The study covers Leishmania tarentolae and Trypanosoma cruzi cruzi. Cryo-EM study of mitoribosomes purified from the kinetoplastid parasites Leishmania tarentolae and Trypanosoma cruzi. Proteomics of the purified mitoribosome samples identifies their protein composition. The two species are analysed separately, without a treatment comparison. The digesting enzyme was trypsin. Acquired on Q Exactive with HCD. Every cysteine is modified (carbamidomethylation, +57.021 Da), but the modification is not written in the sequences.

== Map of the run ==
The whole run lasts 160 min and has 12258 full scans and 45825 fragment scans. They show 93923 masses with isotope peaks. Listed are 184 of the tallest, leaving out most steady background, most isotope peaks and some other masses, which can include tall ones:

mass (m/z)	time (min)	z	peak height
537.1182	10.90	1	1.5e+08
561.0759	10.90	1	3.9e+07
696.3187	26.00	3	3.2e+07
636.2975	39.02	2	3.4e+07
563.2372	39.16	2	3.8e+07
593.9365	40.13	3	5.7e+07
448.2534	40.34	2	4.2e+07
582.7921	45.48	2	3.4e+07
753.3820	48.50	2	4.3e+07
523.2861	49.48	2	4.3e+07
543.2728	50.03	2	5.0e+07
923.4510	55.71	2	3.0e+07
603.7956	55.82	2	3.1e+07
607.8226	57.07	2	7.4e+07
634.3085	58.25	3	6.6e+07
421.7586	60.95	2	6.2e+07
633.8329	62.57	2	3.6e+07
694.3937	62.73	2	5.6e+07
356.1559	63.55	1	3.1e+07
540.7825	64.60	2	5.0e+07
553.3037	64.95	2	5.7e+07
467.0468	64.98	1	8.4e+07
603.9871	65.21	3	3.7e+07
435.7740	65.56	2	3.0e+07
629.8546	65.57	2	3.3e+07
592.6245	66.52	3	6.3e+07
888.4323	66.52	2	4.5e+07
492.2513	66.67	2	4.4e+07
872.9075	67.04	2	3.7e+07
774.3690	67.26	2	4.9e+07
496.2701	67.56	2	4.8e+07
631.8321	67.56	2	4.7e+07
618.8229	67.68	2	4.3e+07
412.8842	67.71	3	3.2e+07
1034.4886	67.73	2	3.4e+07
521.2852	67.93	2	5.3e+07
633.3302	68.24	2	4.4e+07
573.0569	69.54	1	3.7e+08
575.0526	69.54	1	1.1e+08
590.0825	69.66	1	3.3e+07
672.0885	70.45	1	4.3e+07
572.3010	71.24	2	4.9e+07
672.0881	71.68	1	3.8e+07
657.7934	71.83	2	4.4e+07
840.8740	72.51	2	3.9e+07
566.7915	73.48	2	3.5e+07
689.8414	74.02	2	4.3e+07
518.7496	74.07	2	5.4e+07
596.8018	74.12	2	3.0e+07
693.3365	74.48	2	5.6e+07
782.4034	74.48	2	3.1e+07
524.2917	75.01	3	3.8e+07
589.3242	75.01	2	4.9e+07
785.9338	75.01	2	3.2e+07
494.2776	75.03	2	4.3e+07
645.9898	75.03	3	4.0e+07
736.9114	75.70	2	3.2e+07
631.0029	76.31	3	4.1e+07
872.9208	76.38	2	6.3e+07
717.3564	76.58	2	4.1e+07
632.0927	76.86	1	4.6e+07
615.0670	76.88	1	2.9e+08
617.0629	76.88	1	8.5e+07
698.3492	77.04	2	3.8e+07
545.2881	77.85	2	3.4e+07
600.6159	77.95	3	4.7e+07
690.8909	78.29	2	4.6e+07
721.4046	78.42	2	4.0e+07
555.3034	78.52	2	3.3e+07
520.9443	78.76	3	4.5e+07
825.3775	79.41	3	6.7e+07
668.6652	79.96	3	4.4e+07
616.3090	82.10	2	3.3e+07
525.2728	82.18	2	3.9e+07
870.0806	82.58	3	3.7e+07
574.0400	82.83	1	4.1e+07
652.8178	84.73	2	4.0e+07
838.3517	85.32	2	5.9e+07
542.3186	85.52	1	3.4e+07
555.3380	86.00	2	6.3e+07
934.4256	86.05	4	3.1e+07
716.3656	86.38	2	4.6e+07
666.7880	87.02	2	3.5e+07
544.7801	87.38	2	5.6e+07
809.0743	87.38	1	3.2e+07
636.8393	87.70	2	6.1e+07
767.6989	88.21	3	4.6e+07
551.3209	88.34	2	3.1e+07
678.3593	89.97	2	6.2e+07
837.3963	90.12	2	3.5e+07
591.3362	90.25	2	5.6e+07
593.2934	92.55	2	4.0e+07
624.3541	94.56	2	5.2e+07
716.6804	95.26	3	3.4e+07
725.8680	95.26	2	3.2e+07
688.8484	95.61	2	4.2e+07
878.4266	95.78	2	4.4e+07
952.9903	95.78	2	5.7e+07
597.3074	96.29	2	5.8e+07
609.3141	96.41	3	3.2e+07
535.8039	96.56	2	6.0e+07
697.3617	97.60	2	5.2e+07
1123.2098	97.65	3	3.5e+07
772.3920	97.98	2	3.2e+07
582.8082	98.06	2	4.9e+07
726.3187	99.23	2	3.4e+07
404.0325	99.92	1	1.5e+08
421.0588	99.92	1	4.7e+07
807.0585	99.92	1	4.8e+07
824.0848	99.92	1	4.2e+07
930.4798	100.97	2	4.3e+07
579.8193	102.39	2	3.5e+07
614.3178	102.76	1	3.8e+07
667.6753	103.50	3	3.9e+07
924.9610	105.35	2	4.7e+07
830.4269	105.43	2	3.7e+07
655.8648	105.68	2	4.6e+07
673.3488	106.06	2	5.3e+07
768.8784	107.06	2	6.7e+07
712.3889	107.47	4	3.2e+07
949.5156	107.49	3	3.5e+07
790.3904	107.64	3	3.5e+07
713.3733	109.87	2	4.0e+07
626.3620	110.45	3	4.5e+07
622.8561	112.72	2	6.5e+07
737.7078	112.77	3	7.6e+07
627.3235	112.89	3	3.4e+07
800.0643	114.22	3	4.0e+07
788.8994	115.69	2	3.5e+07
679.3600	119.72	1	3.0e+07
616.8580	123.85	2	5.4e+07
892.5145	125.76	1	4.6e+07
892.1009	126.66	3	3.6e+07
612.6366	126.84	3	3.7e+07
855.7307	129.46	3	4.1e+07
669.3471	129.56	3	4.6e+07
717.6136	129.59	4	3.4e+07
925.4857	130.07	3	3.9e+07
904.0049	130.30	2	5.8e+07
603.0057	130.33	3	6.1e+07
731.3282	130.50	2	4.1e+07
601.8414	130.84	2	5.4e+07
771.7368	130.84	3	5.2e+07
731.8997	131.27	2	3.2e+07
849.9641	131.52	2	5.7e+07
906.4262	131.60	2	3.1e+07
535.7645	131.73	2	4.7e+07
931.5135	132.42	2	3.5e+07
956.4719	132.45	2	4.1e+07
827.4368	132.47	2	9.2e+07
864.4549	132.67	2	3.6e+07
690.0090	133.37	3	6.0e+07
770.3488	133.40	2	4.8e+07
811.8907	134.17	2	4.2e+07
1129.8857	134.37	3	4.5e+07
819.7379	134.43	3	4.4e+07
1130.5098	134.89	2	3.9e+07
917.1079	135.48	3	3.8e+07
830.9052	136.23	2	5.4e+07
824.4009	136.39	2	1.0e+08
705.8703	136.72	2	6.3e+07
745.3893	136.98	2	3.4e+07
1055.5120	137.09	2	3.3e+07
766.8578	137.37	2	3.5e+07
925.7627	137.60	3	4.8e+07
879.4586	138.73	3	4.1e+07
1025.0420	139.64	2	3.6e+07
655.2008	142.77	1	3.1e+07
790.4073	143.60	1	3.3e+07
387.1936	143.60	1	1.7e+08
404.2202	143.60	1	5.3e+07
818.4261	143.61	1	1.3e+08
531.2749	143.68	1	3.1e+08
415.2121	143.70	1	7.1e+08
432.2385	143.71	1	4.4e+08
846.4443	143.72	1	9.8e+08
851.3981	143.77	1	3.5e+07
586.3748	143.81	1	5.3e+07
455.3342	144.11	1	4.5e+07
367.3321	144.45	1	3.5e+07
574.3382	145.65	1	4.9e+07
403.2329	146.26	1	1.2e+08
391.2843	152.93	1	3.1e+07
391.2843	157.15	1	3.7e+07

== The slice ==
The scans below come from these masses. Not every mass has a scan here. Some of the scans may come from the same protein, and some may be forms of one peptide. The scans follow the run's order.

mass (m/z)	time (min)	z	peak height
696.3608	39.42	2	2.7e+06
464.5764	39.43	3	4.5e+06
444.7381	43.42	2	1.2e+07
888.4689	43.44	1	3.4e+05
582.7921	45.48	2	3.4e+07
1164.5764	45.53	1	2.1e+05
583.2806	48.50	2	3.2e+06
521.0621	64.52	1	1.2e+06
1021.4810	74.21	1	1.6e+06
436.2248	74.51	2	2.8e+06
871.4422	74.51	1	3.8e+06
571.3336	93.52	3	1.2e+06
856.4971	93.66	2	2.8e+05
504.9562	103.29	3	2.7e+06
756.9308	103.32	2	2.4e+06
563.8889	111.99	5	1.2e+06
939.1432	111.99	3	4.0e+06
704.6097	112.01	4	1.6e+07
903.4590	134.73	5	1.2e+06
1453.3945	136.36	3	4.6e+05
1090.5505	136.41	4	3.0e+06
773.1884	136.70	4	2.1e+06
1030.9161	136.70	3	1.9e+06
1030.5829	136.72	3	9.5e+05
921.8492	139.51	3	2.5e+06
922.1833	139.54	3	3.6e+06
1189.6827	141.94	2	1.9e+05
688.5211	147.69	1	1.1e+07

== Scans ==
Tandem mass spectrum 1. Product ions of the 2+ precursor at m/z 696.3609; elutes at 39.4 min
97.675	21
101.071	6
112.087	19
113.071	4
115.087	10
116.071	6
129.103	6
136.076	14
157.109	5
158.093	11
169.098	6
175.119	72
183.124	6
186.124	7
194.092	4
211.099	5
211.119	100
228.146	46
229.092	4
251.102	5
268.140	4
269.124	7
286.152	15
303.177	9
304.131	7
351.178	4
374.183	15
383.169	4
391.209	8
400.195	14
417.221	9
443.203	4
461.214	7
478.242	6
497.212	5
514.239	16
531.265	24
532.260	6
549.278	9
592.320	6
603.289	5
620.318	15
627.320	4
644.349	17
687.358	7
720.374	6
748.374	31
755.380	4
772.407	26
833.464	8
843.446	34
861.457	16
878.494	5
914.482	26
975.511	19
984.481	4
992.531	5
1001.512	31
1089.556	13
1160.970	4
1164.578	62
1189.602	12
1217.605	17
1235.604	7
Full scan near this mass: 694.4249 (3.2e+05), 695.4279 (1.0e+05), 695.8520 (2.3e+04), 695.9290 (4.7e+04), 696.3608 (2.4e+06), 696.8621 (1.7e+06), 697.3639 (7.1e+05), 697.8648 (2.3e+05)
Rank 1: ARYSAAQLNNQR
Confidence: firm, 99%
Identified fragments:
mz,ion
101.071,Q immonium
112.087,R-17 immonium
136.076,Y immonium
157.109,y1-18
158.093,y1-17
175.119,y1
211.119,b2-17
228.146,b2
229.092,internal-NN
251.102,internal-YS
286.152,y2-17
303.177,y2
374.183,b3-17
391.209,b3
400.195,y3-17
417.221,y3
461.214,b4-17
478.242,b4
514.239,y4-17
531.265,y4
549.278,b5
592.320,a6
603.289,b6-17
620.318,b6
627.320,y5-17
644.349,y5
687.358,precursor-18^2
748.374,b7
755.380,y6-17
772.407,y6
833.464,a8
843.446,y7
861.457,b8
914.482,y8
975.511,b9
984.481,y9-17
1001.512,y9
1089.556,b10
1164.578,y10
1189.602,a11
1217.605,b11

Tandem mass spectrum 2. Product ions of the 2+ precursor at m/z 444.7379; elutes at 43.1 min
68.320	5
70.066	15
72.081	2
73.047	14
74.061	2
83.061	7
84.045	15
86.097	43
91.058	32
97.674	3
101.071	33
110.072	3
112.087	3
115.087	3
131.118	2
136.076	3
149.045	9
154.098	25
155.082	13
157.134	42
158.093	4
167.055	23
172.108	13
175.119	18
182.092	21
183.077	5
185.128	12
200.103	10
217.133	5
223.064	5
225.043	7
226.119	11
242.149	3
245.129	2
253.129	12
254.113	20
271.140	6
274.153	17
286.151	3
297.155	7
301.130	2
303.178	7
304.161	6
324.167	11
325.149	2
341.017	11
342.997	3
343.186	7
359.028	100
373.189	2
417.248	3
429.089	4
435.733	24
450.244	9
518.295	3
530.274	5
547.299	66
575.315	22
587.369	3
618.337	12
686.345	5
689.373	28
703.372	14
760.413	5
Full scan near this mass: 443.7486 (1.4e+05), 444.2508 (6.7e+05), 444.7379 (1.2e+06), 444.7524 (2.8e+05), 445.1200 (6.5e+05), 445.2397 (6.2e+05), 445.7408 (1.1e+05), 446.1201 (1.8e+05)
Rank 1: QAAAPFGAR
Confidence: firm, 99%
Identified fragments:
mz,ion
70.066,P immonium
84.045,Q-17 immonium
101.071,a1
112.087,R-17 immonium
158.093,y1-17
172.108,a2
175.119,y1
182.092,b2-18
183.077,b2-17
200.103,b2
217.133,internal-PF-28
245.129,internal-PF
253.129,b3-18
254.113,b3-17
271.140,b3
274.153,y5^2
286.151,y3-17
303.178,y3
324.167,b4-18
325.149,b4-17
373.189,internal-APFG
435.733,precursor-18^2
450.244,y4
530.274,y5-17
547.299,y5
618.337,y6
689.373,y7
760.413,y8
Further peaks fit a co-eluting peptide: ALQGTLER, 2+, precursor 444.25. Ions: b2 185.128, y2 304.161, y3 417.248, y4 518.295, y5 575.315, y6 703.372

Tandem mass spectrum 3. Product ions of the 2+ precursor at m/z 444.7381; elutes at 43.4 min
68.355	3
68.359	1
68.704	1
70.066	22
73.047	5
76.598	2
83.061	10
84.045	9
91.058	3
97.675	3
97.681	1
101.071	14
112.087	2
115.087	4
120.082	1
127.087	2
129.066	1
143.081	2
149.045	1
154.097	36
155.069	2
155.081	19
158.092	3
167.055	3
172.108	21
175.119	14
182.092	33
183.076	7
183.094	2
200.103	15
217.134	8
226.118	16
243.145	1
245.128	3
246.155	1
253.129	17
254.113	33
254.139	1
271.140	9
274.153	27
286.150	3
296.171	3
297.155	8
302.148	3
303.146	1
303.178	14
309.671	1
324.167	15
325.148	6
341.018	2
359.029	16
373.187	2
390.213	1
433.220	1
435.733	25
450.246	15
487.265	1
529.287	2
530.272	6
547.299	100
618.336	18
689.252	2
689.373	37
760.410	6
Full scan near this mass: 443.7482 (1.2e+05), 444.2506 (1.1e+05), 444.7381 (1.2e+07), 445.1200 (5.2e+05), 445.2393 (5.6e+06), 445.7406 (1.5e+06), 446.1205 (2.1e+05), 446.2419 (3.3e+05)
Same precursor as scan 2 and at about the same time. Shared peaks include scan 2's y1, y3, y4, y5, y5^2, y6, y7 and y8.
Rank 1: QAAAPFGAR
Confidence: firm, 99%
Identified fragments:
mz,ion
70.066,P immonium
84.045,Q-17 immonium
101.071,a1
112.087,R-17 immonium
115.087,internal-AA-28
120.082,F immonium
129.066,internal-GA
143.081,internal-AA
158.092,y1-17
172.108,a2
175.119,y1
182.092,b2-18
183.076,b2-17
183.094,b2-18 iso1
200.103,b2
217.134,internal-PF-28
243.145,a3
245.128,internal-PF
246.155,y2
253.129,b3-18
254.113,b3-17
271.140,b3
274.153,y5^2
286.150,y3-17
302.148,internal-PFG
303.178,y3
309.671,y6^2
324.167,b4-18
325.148,b4-17
373.187,internal-APFG
433.220,y4-17
435.733,precursor-18^2
450.246,y4
530.272,y5-17
547.299,y5
618.336,y6
689.373,y7
760.410,y8

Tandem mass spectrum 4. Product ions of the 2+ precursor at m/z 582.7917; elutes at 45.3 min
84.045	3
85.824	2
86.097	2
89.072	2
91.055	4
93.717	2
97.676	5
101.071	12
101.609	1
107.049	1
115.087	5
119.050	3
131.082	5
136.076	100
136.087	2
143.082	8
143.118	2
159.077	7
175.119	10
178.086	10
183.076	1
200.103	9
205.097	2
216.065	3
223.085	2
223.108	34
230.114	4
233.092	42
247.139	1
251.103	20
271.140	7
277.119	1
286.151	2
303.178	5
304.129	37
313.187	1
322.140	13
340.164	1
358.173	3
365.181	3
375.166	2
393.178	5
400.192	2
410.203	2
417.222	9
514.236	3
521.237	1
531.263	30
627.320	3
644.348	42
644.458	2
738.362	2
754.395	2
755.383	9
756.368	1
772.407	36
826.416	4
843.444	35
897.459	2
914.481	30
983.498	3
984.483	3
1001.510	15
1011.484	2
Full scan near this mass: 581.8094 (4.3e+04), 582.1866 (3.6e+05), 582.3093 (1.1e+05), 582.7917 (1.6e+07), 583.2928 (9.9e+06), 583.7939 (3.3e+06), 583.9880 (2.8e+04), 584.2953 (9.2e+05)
Compared with scan 1, this peptide measures about 227.14 Da lighter. Shared peaks include that scan's y2, y3, y4, y5, y6, y7, y8 and y9. Shifted by that mass: scan 1's b4 to 251.103 (b2 here), b5 to 322.140 (b3 here), b6 to 393.178 (b4 here), b7 to 521.237 (b5 here).
Rank 1: YSAAQLNNQR
Confidence: firm, 99%
Identified fragments:
mz,ion
84.045,Q-17 immonium
86.097,L/I immonium
101.071,Q immonium
115.087,internal-AA-28
131.082,internal-SA-28
136.076,Y immonium
143.082,internal-AA
159.077,internal-SA
175.119,y1
200.103,internal-AQ
223.108,a2
230.114,internal-SAA
233.092,b2-18
251.103,b2
271.140,internal-AAQ
286.151,y2-17
303.178,y2
304.129,b3-18
313.187,internal-AQL
322.140,b3
358.173,internal-SAAQ
365.181,a4
375.166,b4-18
393.178,b4
400.192,y3-17
417.222,y3
514.236,y4-17
521.237,b5
531.263,y4
627.320,y5-17
644.348,y5
755.383,y6-17
772.407,y6
826.416,y7-17
843.444,y7
897.459,y8-17
914.481,y8
983.498,y9-18
984.483,y9-17
1001.510,y9

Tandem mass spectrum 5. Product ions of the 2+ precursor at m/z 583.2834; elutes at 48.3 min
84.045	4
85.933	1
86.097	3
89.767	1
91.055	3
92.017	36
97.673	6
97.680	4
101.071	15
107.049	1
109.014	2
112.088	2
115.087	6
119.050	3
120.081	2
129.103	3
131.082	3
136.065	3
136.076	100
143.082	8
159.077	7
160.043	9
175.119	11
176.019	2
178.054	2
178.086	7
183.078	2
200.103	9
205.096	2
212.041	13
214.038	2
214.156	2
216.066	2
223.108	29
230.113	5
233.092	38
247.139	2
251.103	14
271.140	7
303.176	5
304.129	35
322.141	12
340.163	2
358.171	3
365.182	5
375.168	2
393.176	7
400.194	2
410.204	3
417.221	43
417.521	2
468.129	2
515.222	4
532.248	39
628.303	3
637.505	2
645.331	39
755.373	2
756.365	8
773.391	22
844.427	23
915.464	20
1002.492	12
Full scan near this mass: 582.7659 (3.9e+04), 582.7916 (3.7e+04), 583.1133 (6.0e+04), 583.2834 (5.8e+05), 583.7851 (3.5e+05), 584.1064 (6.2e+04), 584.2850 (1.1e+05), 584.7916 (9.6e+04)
Relative to scan 4, the neutral mass is about 0.98 Da heavier. The peaks in common include that scan's b2, b3, b4, y1, y2 and y3. Shifted by that mass: that scan's y4 to 532.248, y5 to 645.331, y6 to 773.391, y7 to 844.427, y8 to 915.464.
Rank 1: YSAAQLN[+0.9840]NQR
Confidence: firm, 98%
Identified fragments:
mz,ion
84.045,Q-17 immonium
86.097,L/I immonium
101.071,Q immonium
112.088,R-17 immonium
115.087,internal-AA-28
131.082,internal-SA-28
136.076,Y immonium
143.082,internal-AA
159.077,internal-SA
175.119,y1
200.103,internal-AQ
223.108,a2
230.113,internal-SAA
233.092,b2-18
251.103,b2
271.140,internal-AAQ
303.176,y2
304.129,b3-18
322.141,b3
358.171,internal-SAAQ
365.182,a4
375.168,b4-18
393.176,b4
400.194,y3-17
417.221,y3
515.222,y4-17
532.248,y4
628.303,y5-17
645.331,y5
756.365,y6-17
773.391,y6
844.427,y7
915.464,y8
1002.492,y9

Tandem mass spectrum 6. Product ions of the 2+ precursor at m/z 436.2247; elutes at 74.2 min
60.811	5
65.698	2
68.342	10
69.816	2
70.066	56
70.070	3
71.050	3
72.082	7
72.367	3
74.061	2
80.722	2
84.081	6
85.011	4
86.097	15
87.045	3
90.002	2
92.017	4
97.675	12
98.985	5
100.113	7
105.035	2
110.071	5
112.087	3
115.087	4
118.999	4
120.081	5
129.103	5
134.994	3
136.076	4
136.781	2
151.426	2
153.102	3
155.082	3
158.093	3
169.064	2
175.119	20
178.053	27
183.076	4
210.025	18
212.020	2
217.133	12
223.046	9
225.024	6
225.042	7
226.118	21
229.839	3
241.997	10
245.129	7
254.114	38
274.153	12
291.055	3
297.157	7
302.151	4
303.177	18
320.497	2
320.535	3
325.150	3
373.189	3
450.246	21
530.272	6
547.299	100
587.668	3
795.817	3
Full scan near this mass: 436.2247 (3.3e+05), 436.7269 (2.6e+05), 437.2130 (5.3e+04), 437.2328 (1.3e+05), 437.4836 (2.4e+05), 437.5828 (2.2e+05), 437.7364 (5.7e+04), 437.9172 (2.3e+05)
Compared with scan 2, this peptide measures about 17.03 Da lighter. Recurring here: that scan's y1, y3, y4, y5 and y5^2. Moved by the same mass: scan 2's b2 to 183.076, b3 to 254.114.
Rank 1: [-17.0265]-QAAAPFGAR
Confidence: firm, 99%
Identified fragments:
mz,ion
70.066,P immonium
112.087,R-17 immonium
120.081,F immonium
155.082,a2
158.093,y1-17
175.119,y1
183.076,b2
217.133,internal-PF-28
226.118,a3
245.129,internal-PF
254.114,b3
274.153,y5^2
297.157,a4
302.151,internal-PFG
303.177,y3
325.150,b4
373.189,internal-APFG
450.246,y4
530.272,y5-17
547.299,y5

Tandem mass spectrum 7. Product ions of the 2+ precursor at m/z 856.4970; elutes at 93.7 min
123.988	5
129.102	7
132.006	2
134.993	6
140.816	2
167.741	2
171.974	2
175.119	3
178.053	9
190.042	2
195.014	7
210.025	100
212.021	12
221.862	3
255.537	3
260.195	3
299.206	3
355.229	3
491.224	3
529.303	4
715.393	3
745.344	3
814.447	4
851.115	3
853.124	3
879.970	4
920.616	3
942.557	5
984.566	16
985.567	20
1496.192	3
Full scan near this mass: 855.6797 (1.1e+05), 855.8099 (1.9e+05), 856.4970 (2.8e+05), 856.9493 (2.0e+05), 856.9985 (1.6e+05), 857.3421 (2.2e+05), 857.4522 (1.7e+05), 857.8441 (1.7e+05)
Rank 1: AKVADATLKVWPLGSR
Confidence: good, 90%
Identified fragments:
mz,ion
175.119,y1
299.206,b3
529.303,y5
715.393,y6
814.447,y7
942.557,y8

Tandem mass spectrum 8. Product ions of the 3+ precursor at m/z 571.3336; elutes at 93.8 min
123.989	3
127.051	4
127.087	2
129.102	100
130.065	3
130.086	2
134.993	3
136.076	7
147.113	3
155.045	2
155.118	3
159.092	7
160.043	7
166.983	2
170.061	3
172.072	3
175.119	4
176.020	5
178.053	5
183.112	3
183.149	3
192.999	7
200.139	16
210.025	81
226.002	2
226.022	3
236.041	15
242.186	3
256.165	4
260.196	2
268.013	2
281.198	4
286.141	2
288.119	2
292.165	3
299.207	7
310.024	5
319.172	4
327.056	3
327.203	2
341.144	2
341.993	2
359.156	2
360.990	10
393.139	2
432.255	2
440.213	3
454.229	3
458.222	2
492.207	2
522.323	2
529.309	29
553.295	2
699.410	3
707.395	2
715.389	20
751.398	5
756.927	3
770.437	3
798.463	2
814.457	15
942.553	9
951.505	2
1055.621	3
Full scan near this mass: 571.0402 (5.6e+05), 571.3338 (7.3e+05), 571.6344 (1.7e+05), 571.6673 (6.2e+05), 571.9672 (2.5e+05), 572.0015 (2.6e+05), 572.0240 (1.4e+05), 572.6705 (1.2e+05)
The same neutral mass as scan 7, in a different charge state and at about the same time. Recurring here: scan 7's b3, y1, y5, y6, y7 and y8.
Rank 1: AKVADATLKVWPLGSR
Confidence: firm, 99%
Identified fragments:
mz,ion
159.092,W immonium
175.119,y1
183.112,b2-17
200.139,b2
281.198,b3-18
286.141,internal-VAD
288.119,internal-DAT
299.207,b3
319.172,y3
359.156,internal-ADAT
432.255,y4
529.309,y5
707.395,y13^2
715.389,y6
756.927,y14^2
770.437,b8
814.457,y7
942.553,y8

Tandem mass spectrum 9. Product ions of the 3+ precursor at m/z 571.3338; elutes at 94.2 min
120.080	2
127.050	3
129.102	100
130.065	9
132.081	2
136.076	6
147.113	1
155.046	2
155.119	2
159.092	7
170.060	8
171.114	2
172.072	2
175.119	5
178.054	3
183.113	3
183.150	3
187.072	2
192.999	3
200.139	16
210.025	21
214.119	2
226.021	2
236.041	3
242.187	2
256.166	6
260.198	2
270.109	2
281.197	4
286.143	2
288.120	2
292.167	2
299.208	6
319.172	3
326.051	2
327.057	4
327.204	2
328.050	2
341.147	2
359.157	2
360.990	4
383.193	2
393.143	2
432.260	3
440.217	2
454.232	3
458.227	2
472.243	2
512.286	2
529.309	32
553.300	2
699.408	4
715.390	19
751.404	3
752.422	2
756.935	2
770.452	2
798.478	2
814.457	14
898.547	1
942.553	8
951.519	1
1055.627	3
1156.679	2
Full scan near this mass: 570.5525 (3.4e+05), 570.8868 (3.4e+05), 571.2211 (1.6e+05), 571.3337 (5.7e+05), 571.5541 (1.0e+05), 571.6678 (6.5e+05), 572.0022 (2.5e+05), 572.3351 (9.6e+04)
The same neutral mass as scan 7, at another charge. Recurring here: that scan's b3, y1, y5, y6, y7 and y8.
Rank 1: AKVADATLKVWPLGSR
Confidence: firm, 99%
Identified fragments:
mz,ion
159.092,W immonium
175.119,y1
183.113,b2-17
200.139,b2
270.109,internal-DAT-18
281.197,b3-18
288.120,internal-DAT
299.208,b3
319.172,y3
359.157,internal-ADAT
432.260,y4
512.286,y5-17
529.309,y5
715.390,y6
756.935,y14^2
814.457,y7
942.553,y8
1055.627,y9
1156.679,y10

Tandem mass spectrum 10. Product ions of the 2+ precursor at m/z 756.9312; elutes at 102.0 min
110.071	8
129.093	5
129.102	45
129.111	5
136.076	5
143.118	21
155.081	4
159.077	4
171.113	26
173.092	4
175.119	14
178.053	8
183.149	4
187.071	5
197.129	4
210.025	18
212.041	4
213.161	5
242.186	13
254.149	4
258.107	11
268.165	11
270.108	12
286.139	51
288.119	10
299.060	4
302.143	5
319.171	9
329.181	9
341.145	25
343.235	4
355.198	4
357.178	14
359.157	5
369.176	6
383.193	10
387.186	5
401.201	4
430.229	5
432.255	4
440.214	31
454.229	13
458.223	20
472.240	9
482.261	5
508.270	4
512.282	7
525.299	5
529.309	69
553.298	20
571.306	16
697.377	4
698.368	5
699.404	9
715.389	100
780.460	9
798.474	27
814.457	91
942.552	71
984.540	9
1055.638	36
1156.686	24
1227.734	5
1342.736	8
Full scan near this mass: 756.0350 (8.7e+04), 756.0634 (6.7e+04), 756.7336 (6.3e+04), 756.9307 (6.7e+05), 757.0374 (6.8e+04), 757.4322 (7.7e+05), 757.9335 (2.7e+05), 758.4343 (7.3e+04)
Against scan 8, this peptide measures about 199.13 Da lighter. The peaks in common include that scan's y1, y3, y4, y5, y6, y7 and y8. Moved by the same mass: scan 8's b8 to 571.306 (b6 here).
Rank 1: VADATLKVWPLGSR
Confidence: firm, 99%
Identified fragments:
mz,ion
143.118,a2
155.081,internal-AT-18
159.077,internal-AD-28
171.113,b2
173.092,internal-AT
175.119,y1
187.071,internal-AD
242.186,internal-LK
258.107,internal-ADA
268.165,internal-PLG
270.108,internal-DAT-18
286.139,b3
288.119,internal-DAT
302.143,y3-17
319.171,y3
329.181,a4
343.235,internal-TLK
355.198,internal-PLGS
357.178,b4
359.157,internal-ADAT
401.201,internal-DATL
430.229,a5
432.255,y4
440.214,b5-18
458.223,b5
512.282,y5-17
529.309,y5
553.298,b6-18
571.306,b6
697.377,y6-18
698.368,y6-17
699.404,b7
715.389,y6
780.460,b8-18
798.474,b8
814.457,y7
942.552,y8
984.540,b9
1055.638,y9
1156.686,y10
1227.734,y11
1342.736,y12

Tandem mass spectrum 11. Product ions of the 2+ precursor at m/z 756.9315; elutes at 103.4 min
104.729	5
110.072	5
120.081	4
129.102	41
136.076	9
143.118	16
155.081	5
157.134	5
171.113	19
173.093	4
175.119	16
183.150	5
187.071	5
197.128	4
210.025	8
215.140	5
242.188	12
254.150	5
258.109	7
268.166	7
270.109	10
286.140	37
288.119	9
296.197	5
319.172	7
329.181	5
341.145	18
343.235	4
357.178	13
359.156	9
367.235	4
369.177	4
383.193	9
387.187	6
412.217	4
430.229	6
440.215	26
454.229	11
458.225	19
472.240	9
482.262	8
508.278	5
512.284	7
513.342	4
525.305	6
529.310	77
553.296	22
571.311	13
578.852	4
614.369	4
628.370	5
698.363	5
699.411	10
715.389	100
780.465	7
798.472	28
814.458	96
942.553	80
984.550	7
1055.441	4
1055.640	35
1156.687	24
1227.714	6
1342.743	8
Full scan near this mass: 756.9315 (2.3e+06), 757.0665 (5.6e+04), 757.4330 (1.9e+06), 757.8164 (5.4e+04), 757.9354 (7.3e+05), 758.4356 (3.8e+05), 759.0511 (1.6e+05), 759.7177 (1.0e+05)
The same precursor as scan 10. The peaks in common include that scan's y5, y6, y7, y8, y9, y10, y11 and y12.
Rank 1: VADATLKVWPLGSR
Confidence: firm, 99%
Identified fragments:
mz,ion
143.118,a2
155.081,internal-AT-18
171.113,b2
173.093,internal-AT
175.119,y1
187.071,internal-AD
197.128,internal-TL-18
215.140,internal-TL
242.188,internal-LK
258.109,internal-ADA
268.166,internal-PLG
270.109,internal-DAT-18
286.140,b3
288.119,internal-DAT
319.172,y3
329.181,a4
343.235,internal-TLK
357.178,b4
359.156,internal-ADAT
430.229,a5
440.215,b5-18
458.225,b5
512.284,y5-17
529.310,y5
553.296,b6-18
571.311,b6
578.852,y10^2
614.369,y11^2
698.363,y6-17
699.411,b7
715.389,y6
780.465,b8-18
798.472,b8
814.458,y7
942.553,y8
984.550,b9
1055.640,y9
1156.687,y10
1227.714,y11
1342.743,y12

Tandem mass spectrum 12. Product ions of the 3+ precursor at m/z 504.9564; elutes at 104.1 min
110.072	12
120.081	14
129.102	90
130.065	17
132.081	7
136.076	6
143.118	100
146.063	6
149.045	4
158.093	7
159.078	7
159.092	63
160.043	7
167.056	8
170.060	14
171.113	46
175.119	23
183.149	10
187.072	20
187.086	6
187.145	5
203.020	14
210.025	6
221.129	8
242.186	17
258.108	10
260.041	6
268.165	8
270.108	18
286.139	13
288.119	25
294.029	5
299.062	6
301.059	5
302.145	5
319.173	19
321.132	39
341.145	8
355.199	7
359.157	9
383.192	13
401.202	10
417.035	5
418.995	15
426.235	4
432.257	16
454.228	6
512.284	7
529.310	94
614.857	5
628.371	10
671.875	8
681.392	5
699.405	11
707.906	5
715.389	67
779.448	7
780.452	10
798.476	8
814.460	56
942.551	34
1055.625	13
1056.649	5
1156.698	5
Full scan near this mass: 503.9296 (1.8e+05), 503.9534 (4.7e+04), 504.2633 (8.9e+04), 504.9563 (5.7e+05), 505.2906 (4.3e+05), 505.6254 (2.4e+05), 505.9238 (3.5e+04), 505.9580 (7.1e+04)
Same neutral mass as scan 10, in a different charge state, but 2 min later. Shared peaks include scan 10's y1, y3, y4, y5, y6, y7, y8 and y10.
Rank 1: VADATLKVWPLGSR
Confidence: firm, 99%
Identified fragments:
mz,ion
143.118,a2
158.093,y1-17
159.078,internal-AD-28
159.092,W immonium
171.113,b2
175.119,y1
187.072,internal-AD
242.186,internal-LK
258.108,internal-ADA
268.165,internal-PLG
270.108,internal-DAT-18
286.139,b3
288.119,internal-DAT
302.145,y3-17
319.173,y3
355.199,internal-PLGS
359.157,internal-ADAT
401.202,internal-DATL
432.257,y4
512.284,y5-17
529.310,y5
671.875,y12^2
681.392,b7-18
699.405,b7
715.389,y6
798.476,b8
814.460,y7
942.551,y8
1156.698,y10

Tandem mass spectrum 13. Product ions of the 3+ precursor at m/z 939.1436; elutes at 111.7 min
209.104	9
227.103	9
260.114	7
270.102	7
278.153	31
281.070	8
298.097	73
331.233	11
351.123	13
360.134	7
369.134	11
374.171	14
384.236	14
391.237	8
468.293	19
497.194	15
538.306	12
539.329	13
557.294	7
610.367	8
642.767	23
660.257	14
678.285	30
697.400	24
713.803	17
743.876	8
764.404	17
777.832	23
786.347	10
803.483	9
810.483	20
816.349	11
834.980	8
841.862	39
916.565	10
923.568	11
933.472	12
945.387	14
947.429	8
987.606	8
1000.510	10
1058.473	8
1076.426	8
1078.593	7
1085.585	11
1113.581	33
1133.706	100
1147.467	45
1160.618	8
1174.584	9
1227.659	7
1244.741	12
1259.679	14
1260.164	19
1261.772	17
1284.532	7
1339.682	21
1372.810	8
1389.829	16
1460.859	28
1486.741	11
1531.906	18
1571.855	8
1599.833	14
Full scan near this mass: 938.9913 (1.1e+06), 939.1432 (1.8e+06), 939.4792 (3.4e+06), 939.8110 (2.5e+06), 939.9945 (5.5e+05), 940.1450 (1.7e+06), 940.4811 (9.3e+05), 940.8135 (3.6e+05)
Rank 1: HCAQYGVEMAHAAQQPLLLSAAHLAK
Confidence: firm, 99%
Identified fragments:
mz,ion
209.104,internal-AH
270.102,a2
298.097,b2
331.233,y3
351.123,b3-18
360.134,internal-CAQ
369.134,b3
468.293,y4
497.194,b4
539.329,y5
610.367,y6
642.767,b11^2
660.257,b5
678.285,b12^2
697.400,y7
713.803,b13^2
777.832,b14^2
810.483,y8
816.349,b7
834.980,y16^2
841.862,b15^2
923.568,y9
933.472,precursor-17^3
945.387,b8
1076.426,b9
1078.593,y21^2
1133.706,y11
1147.467,b10
1244.741,y12-17
1259.679,y24^2
1261.772,y12
1284.532,b11
1339.682,y25^2
1389.829,y13
1460.859,y14
1531.906,y15

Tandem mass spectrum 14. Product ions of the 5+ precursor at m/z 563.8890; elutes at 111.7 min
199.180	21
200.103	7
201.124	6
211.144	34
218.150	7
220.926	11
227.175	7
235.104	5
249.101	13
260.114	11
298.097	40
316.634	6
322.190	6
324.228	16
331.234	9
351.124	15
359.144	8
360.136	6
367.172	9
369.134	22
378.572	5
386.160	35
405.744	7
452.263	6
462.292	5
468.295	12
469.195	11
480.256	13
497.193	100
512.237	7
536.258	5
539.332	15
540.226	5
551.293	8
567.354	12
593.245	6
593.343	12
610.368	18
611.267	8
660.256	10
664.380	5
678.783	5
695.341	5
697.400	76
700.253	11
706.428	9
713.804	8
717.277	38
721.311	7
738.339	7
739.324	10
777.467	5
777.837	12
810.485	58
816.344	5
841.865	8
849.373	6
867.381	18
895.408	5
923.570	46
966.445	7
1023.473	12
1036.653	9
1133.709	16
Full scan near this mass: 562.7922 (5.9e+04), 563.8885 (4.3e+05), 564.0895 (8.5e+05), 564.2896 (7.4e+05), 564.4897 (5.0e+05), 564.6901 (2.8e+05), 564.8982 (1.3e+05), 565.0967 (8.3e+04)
Same neutral mass as scan 13, at another charge and at about the same time. Recurring here: scan 13's y3, y4, y5, y6, y7, y8, y9 and y11.
Rank 1: HCAQYGVEMAHAAQQPLLLSAAHLAK
Confidence: firm, 99%
Identified fragments:
mz,ion
199.180,internal-LL-28
200.103,internal-AQ
201.124,y2-17
211.144,internal-PL
218.150,y2
227.175,internal-LL
249.101,b4^2
298.097,b2
322.190,internal-AHL
324.228,internal-PLL
331.234,y3
351.124,b3-18
359.144,b6^2
360.136,internal-CAQ
367.172,internal-SAAH
369.134,b3
378.572,y11^3
405.744,y8^2
462.292,y9^2
468.295,y4
469.195,a4
497.193,b4
539.332,y5
567.354,y11^2
593.343,y6-17
610.368,y6
660.256,b5
697.400,y7
700.253,b6-17
713.804,b13^2
717.277,b6
777.837,b14^2
810.485,y8
816.344,b7
841.865,b15^2
923.570,y9
1036.653,y10
1133.709,y11

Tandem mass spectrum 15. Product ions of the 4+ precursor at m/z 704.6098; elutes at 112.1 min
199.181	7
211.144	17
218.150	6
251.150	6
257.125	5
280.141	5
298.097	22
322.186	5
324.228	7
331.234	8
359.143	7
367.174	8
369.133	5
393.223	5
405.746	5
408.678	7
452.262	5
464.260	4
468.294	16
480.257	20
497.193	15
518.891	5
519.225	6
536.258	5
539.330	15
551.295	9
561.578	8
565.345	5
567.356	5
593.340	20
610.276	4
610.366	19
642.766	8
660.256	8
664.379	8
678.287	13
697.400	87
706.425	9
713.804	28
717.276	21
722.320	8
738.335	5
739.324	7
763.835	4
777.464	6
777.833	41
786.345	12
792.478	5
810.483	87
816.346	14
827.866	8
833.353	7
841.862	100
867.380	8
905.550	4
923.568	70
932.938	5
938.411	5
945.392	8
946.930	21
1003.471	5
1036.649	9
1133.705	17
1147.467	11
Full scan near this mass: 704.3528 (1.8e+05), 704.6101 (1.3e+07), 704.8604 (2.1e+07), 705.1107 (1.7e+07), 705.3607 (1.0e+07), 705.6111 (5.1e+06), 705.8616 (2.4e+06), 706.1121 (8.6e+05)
Same neutral mass as scan 13, at another charge and at about the same time. Recurring here: that scan's y3, y4, y5, y6, y7, y8, y9 and y11.
Rank 1: HCAQYGVEMAHAAQQPLLLSAAHLAK
Confidence: firm, 99%
Identified fragments:
mz,ion
211.144,internal-PL
218.150,y2
251.150,internal-HL
257.125,internal-QQ
280.141,internal-AHA
298.097,b2
322.186,internal-AHL
324.228,internal-PLL
331.234,y3
359.143,b6^2
367.174,internal-SAAH
369.133,b3
393.223,internal-AAHL
405.746,y8^2
408.678,b7^2
468.294,y4
497.193,b4
518.891,b14^3
519.225,b14^3 iso1
539.330,y5
561.578,b15^3
567.356,y11^2
593.340,y6-17
610.366,y6
642.766,b11^2
660.256,b5
678.287,b12^2
697.400,y7
713.804,b13^2
717.276,b6
777.833,b14^2
792.478,y8-18
810.483,y8
816.346,b7
833.353,b15-17^2
841.862,b15^2
905.550,y9-18
923.568,y9
938.411,b17-17^2
945.392,b8
946.930,b17^2
1003.471,b18^2
1036.649,y10
1133.705,y11
1147.467,b10

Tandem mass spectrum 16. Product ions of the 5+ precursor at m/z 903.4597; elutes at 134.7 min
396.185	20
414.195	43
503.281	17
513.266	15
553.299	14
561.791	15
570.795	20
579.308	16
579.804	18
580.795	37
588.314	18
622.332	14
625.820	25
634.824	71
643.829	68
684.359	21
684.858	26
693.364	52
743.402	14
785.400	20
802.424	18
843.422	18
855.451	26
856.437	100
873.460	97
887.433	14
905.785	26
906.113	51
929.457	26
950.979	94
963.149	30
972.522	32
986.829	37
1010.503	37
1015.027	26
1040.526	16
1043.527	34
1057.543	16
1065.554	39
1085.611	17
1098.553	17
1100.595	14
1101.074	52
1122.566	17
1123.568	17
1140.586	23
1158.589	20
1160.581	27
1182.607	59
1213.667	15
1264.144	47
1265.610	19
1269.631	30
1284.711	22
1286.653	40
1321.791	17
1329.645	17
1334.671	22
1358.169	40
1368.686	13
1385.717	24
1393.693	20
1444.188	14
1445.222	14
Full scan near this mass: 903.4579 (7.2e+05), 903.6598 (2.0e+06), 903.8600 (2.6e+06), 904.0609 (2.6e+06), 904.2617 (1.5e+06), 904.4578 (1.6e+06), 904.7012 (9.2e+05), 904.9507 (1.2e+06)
Rank 1: QLLFHYAPSTQVVAATAGMYYATKPLSSQLDYASPYTFRR
Confidence: good, 90%
Identified fragments:
mz,ion
414.195,internal-PSTQ
513.266,internal-PSTQV
570.795,b10-18^2
579.804,b10^2
580.795,y9^2
622.332,b5-17
634.824,b11-18^2
643.829,b11^2
684.359,b12-18^2
684.858,b12-17^2
693.364,b12^2
785.400,b6-17
802.424,b6
855.451,b7-18
856.437,b7-17
873.460,b7
905.785,y23^3
906.113,y23^3 iso1
929.457,y24^3
950.979,y16^2
963.149,y25^3
986.829,y26^3
1010.503,y27^3
1015.027,y17^2
1040.526,b9-17
1043.527,y28^3
1057.543,b9
1065.554,y18^2
1101.074,y19^2
1140.586,b10-18
1158.589,b10
1160.581,y9
1182.607,y20^2
1264.144,y21^2
1269.631,b11-17
1286.653,b11
1329.645,y22^2
1358.169,y23^2
1368.686,b12-17
1385.717,b12
1393.693,y24^2
1444.188,y25^2

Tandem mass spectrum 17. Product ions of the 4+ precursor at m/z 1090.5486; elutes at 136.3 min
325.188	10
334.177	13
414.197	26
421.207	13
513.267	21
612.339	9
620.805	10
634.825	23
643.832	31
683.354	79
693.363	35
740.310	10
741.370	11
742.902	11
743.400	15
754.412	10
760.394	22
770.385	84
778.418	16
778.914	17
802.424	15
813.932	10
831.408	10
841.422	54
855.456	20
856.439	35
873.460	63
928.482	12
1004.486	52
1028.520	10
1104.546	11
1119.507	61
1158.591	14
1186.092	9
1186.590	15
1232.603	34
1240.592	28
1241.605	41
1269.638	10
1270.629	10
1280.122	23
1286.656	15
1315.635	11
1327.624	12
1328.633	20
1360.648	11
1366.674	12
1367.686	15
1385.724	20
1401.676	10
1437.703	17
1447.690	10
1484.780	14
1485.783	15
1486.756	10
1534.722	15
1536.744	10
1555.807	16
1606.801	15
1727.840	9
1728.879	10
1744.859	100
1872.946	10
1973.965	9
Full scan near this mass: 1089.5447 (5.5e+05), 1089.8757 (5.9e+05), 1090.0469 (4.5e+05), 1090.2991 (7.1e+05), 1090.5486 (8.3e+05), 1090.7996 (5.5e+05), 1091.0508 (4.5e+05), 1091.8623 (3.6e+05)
Rank 1: QLLFHYAPSTQVVAATAGMYYATKPLSSQLDYASPYTFR as its M+2 isotope
Confidence: firm, 98%
Identified fragments:
mz,ion
414.197,internal-PSTQ
421.207,y7^2
513.267,internal-PSTQV
612.339,internal-PSTQVV
634.825,b11-18^2
643.832,b11^2
683.354,y5
693.363,b12^2
742.902,b13^2
743.400,b13^2 iso1
770.385,y6
778.418,b14^2
778.914,b14^2 iso1
802.424,b6
813.932,b15^2
841.422,y7
855.456,b7-18
856.439,b7-17
873.460,b7
928.482,b18^2
1004.486,y8
1104.546,y19^2
1119.507,y9
1158.591,b10
1186.092,y20^2
1186.590,y20^2 iso1
1232.603,y10
1269.638,b11-17
1280.122,y22^2
1286.656,b11
1315.635,y23^2
1360.648,y11
1367.686,b12-18
1385.724,b12
1401.676,y25^2
1447.690,y12
1484.780,b13
1485.783,b13 iso1
1486.756,y27^2
1534.722,y13
1555.807,b14
1727.840,y15-17
1744.859,y15
1872.946,y16
1973.965,y17

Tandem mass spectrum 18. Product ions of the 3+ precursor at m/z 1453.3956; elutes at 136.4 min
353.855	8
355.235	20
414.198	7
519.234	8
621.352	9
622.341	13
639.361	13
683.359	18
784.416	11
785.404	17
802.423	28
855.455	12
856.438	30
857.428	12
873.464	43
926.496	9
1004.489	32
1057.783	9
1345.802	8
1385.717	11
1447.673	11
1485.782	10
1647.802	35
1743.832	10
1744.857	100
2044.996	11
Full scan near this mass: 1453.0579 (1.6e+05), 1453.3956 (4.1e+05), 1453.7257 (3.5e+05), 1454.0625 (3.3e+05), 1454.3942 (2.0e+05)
Rank 1: QLLFHYAPSTQVVAATAGMYYATKPLSSQLDYASPYTFR as its M+1 isotope
Confidence: good, 90%
Identified fragments:
mz,ion
355.235,b3
414.198,internal-PSTQ
519.234,internal-FHYA
621.352,b5-18
622.341,b5-17
639.361,b5
683.359,y5
784.416,b6-18
785.404,b6-17
802.423,b6
855.455,b7-18
856.438,b7-17
873.464,b7
1004.489,y8
1385.717,b12
1447.673,y12
1647.802,y14
1744.857,y15
2044.996,y18

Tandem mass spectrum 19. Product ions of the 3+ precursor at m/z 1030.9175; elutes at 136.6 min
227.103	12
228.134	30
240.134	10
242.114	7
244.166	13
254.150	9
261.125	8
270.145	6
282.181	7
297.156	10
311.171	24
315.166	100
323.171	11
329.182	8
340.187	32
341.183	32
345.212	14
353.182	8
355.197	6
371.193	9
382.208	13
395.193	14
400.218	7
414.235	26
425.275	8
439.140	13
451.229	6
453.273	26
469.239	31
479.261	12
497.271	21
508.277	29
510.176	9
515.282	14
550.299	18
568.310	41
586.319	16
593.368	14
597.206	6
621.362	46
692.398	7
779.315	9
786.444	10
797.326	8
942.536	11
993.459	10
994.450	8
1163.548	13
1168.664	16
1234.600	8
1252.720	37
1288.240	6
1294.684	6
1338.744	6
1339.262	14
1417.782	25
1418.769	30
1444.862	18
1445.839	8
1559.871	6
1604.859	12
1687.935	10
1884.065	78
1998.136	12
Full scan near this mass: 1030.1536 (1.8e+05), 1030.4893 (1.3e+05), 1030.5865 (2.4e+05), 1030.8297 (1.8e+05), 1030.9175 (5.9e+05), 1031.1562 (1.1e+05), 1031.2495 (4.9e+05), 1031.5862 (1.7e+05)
Rank 1: SVQVTAPAPELLPVGADLFAILREEKTPK as its M+1 isotope
Confidence: good, 90%
Identified fragments:
mz,ion
227.103,internal-PE
228.134,internal-VQ
240.134,internal-APA
244.166,y2
254.150,internal-PVG
270.145,internal-TAP
297.156,b3-18
311.171,internal-QVT-18
315.166,b3
329.182,internal-QVT
340.187,internal-PEL
341.183,internal-TAPA
345.212,y3
395.193,internal-PAPE
400.218,internal-QVTA
414.235,b4
453.273,internal-PELL
497.271,b5-18
508.277,internal-PAPEL
515.282,b5
568.310,b6-18
586.319,b6
621.362,internal-PAPELL
942.536,y17^2
1168.664,y21^2
1252.720,y23^2
1288.240,y24^2
1338.744,y25^2
1444.862,y12
1559.871,y13
1687.935,y15
1884.065,y17

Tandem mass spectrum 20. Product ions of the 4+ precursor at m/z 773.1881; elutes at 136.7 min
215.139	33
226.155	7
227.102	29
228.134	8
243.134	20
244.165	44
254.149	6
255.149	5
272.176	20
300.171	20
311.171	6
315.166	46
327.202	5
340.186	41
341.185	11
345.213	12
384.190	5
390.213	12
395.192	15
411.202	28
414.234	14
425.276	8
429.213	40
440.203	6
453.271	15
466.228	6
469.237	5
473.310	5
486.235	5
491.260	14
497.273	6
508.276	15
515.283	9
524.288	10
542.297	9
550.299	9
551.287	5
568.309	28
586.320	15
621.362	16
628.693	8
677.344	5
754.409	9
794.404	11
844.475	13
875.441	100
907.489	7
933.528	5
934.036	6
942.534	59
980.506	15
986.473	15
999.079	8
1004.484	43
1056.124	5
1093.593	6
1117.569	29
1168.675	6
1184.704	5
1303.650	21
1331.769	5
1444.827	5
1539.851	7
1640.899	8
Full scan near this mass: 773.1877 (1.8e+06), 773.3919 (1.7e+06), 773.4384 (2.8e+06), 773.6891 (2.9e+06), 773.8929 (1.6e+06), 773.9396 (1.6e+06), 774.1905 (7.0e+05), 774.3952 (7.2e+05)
Rank 1: SVQVTAPAPELLPVGADLFAILREEKTPK
Confidence: firm, 99%
Identified fragments:
mz,ion
226.155,y2-18
228.134,internal-VGA
244.165,y2
254.149,internal-PVG
315.166,b3
327.202,y3-18
340.186,internal-PEL
341.185,internal-TAPA
345.213,y3
395.192,internal-PAPE
414.234,b4
453.271,internal-PELL
473.310,y4
497.273,b5-18
508.276,internal-PAPEL
515.283,b5
568.309,b6-18
586.320,b6
621.362,internal-PAPELL
628.693,y17^3
754.409,b8
844.475,y15^2
933.528,y17-18^2
934.036,y17-18^2 iso1
942.534,y17^2
980.506,b10
999.079,y18^2
1093.593,b11
1168.675,y21^2
1184.704,y10
1331.769,y11
Further peaks fit a co-eluting peptide: EIWLEPTWTWGK, 2+, precursor 773.39. Ions: b2 243.134, y3 390.213, b3 429.213, y4 491.260, b4 542.297, y5 677.344, y7 875.441, y8 1004.484, y9 1117.569, y10 1303.650

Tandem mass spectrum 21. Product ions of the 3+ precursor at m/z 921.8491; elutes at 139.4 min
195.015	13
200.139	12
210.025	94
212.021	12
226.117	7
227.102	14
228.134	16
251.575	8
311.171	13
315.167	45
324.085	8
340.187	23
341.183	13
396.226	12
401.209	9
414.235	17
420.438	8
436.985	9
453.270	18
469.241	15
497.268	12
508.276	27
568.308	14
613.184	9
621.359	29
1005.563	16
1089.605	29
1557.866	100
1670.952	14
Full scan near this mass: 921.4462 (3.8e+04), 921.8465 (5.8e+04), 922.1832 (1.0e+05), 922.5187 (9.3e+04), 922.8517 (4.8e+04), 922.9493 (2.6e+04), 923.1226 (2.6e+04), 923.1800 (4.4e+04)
Relative to scan 20, the neutral mass is about 326.20 Da lighter. Recurring here: scan 20's b3 and b4. Shifted by that mass: scan 20's y11 to 1005.563 (y8 here).
Rank 1: SVQVTAPAPELLPVGADLFAILREEK
Confidence: tentative, 60%
Identified fragments:
mz,ion
200.139,internal-VQ-28
227.102,internal-PE
228.134,internal-VQ
315.167,b3
340.187,internal-PEL
341.183,internal-TAPA
396.226,b4-18
414.235,b4
453.270,internal-PELL
497.268,b5-18
508.276,internal-PAPEL
568.308,b6-18
621.359,internal-PAPELL
1005.563,y8
1089.605,y20^2
1557.866,y14
1670.952,y15

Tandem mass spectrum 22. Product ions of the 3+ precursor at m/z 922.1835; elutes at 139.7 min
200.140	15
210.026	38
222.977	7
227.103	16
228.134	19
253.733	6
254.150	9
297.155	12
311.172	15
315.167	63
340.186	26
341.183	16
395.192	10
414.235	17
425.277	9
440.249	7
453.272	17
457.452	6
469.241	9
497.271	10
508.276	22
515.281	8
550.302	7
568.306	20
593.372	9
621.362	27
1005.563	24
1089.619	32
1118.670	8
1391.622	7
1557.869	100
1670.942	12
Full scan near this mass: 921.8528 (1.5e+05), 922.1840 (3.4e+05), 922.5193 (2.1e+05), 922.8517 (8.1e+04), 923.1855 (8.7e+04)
Rank 1: SVQVTAPAPELLPVGADLFAILREEK as its M+1 isotope
Confidence: good, 90%
Identified fragments:
mz,ion
200.140,internal-VQ-28
227.103,internal-PE
228.134,internal-VQ
254.150,internal-PVG
297.155,b3-18
315.167,b3
340.186,internal-PEL
341.183,internal-TAPA
395.192,internal-PAPE
414.235,b4
453.272,internal-PELL
497.271,b5-18
508.276,internal-PAPEL
515.281,b5
568.306,b6-18
621.362,internal-PAPELL
1005.563,y8
1089.619,y20^2
1118.670,y9
1557.869,y14
1670.942,y15

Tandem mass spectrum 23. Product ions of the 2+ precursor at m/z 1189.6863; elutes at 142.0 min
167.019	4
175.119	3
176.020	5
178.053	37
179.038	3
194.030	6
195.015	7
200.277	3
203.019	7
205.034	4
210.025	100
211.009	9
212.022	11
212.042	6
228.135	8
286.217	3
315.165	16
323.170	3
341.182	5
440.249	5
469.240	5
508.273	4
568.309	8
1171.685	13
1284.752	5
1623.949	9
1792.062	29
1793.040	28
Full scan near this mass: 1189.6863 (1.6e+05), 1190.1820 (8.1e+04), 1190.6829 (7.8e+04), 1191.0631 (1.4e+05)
Rank 1: SVQVTAPAPELLPVGADLFAILR as its M+1 isotope
Confidence: good, 90%
Identified fragments:
mz,ion
175.119,y1
228.135,internal-VGA
315.165,b3
341.182,internal-TAPA
508.273,internal-PAPEL
568.309,b6-18
1171.685,y11
1284.752,y12
1623.949,y15
1792.062,y17

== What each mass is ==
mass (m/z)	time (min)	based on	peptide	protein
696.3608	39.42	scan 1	ARYSAAQLNNQR	Uncharacterized protein (A0A640KGX4)
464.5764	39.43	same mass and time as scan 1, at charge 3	ARYSAAQLNNQR	Uncharacterized protein (A0A640KGX4)
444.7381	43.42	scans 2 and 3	QAAAPFGAR	Uncharacterized protein (A0A640KGX4)
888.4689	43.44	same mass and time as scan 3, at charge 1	QAAAPFGAR	Uncharacterized protein (A0A640KGX4)
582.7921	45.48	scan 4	YSAAQLNNQR	Uncharacterized protein (A0A640KGX4)
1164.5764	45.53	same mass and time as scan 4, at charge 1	YSAAQLNNQR	Uncharacterized protein (A0A640KGX4)
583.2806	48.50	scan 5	YSAAQLN[+0.9840]NQR	Uncharacterized protein (A0A640KGX4)
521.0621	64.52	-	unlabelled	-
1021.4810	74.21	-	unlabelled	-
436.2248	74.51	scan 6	[-17.0265]-QAAAPFGAR	Uncharacterized protein (A0A640KGX4)
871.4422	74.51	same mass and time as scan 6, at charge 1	[-17.0265]-QAAAPFGAR	Uncharacterized protein (A0A640KGX4)
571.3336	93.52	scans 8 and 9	AKVADATLKVWPLGSR	Uncharacterized protein (A0A640KGX4)
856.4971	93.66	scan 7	AKVADATLKVWPLGSR	Uncharacterized protein (A0A640KGX4)
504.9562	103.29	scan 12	VADATLKVWPLGSR	Uncharacterized protein (A0A640KGX4)
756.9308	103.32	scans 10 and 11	VADATLKVWPLGSR	Uncharacterized protein (A0A640KGX4)
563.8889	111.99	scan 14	HCAQYGVEMAHAAQQPLLLSAAHLAK	Uncharacterized protein (A0A640KGX4)
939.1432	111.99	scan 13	HCAQYGVEMAHAAQQPLLLSAAHLAK	Uncharacterized protein (A0A640KGX4)
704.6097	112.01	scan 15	HCAQYGVEMAHAAQQPLLLSAAHLAK	Uncharacterized protein (A0A640KGX4)
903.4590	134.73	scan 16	QLLFHYAPSTQVVAATAGMYYATKPLSSQLDYASPYTFRR	Uncharacterized protein (A0A640KGX4)
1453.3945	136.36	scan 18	QLLFHYAPSTQVVAATAGMYYATKPLSSQLDYASPYTFR as its M+1 isotope	Uncharacterized protein (A0A640KGX4)
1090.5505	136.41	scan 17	QLLFHYAPSTQVVAATAGMYYATKPLSSQLDYASPYTFR as its M+2 isotope	Uncharacterized protein (A0A640KGX4)
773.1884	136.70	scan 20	SVQVTAPAPELLPVGADLFAILREEKTPK	Uncharacterized protein (A0A640KGX4)
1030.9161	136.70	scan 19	SVQVTAPAPELLPVGADLFAILREEKTPK as its M+1 isotope	Uncharacterized protein (A0A640KGX4)
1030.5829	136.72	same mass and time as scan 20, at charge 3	SVQVTAPAPELLPVGADLFAILREEKTPK	Uncharacterized protein (A0A640KGX4)
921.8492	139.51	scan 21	SVQVTAPAPELLPVGADLFAILREEK (uncertain)	Uncharacterized protein (A0A640KGX4), if the peptide is right
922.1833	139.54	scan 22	SVQVTAPAPELLPVGADLFAILREEK as its M+1 isotope	Uncharacterized protein (A0A640KGX4)
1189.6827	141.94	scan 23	SVQVTAPAPELLPVGADLFAILR as its M+1 isotope	Uncharacterized protein (A0A640KGX4)
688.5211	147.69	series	likely a PEG-type polymer or detergent, in a series 44.026 Da apart in neutral mass	-

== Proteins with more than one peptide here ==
- Scans 1, 2, 3, 4, 5, 6, 7, 8, 9, 10, 11, 12, 13, 14, 15, 16, 17, 18, 19, 20, 22 and 23: 11 peptides of Uncharacterized protein (LtaPh_2209500, A0A640KGX4). These scans cover residues 501-540, 545-570, 581-589, 592-603 and 610-654 of its 1214 residues. Scan 21 may belong here too.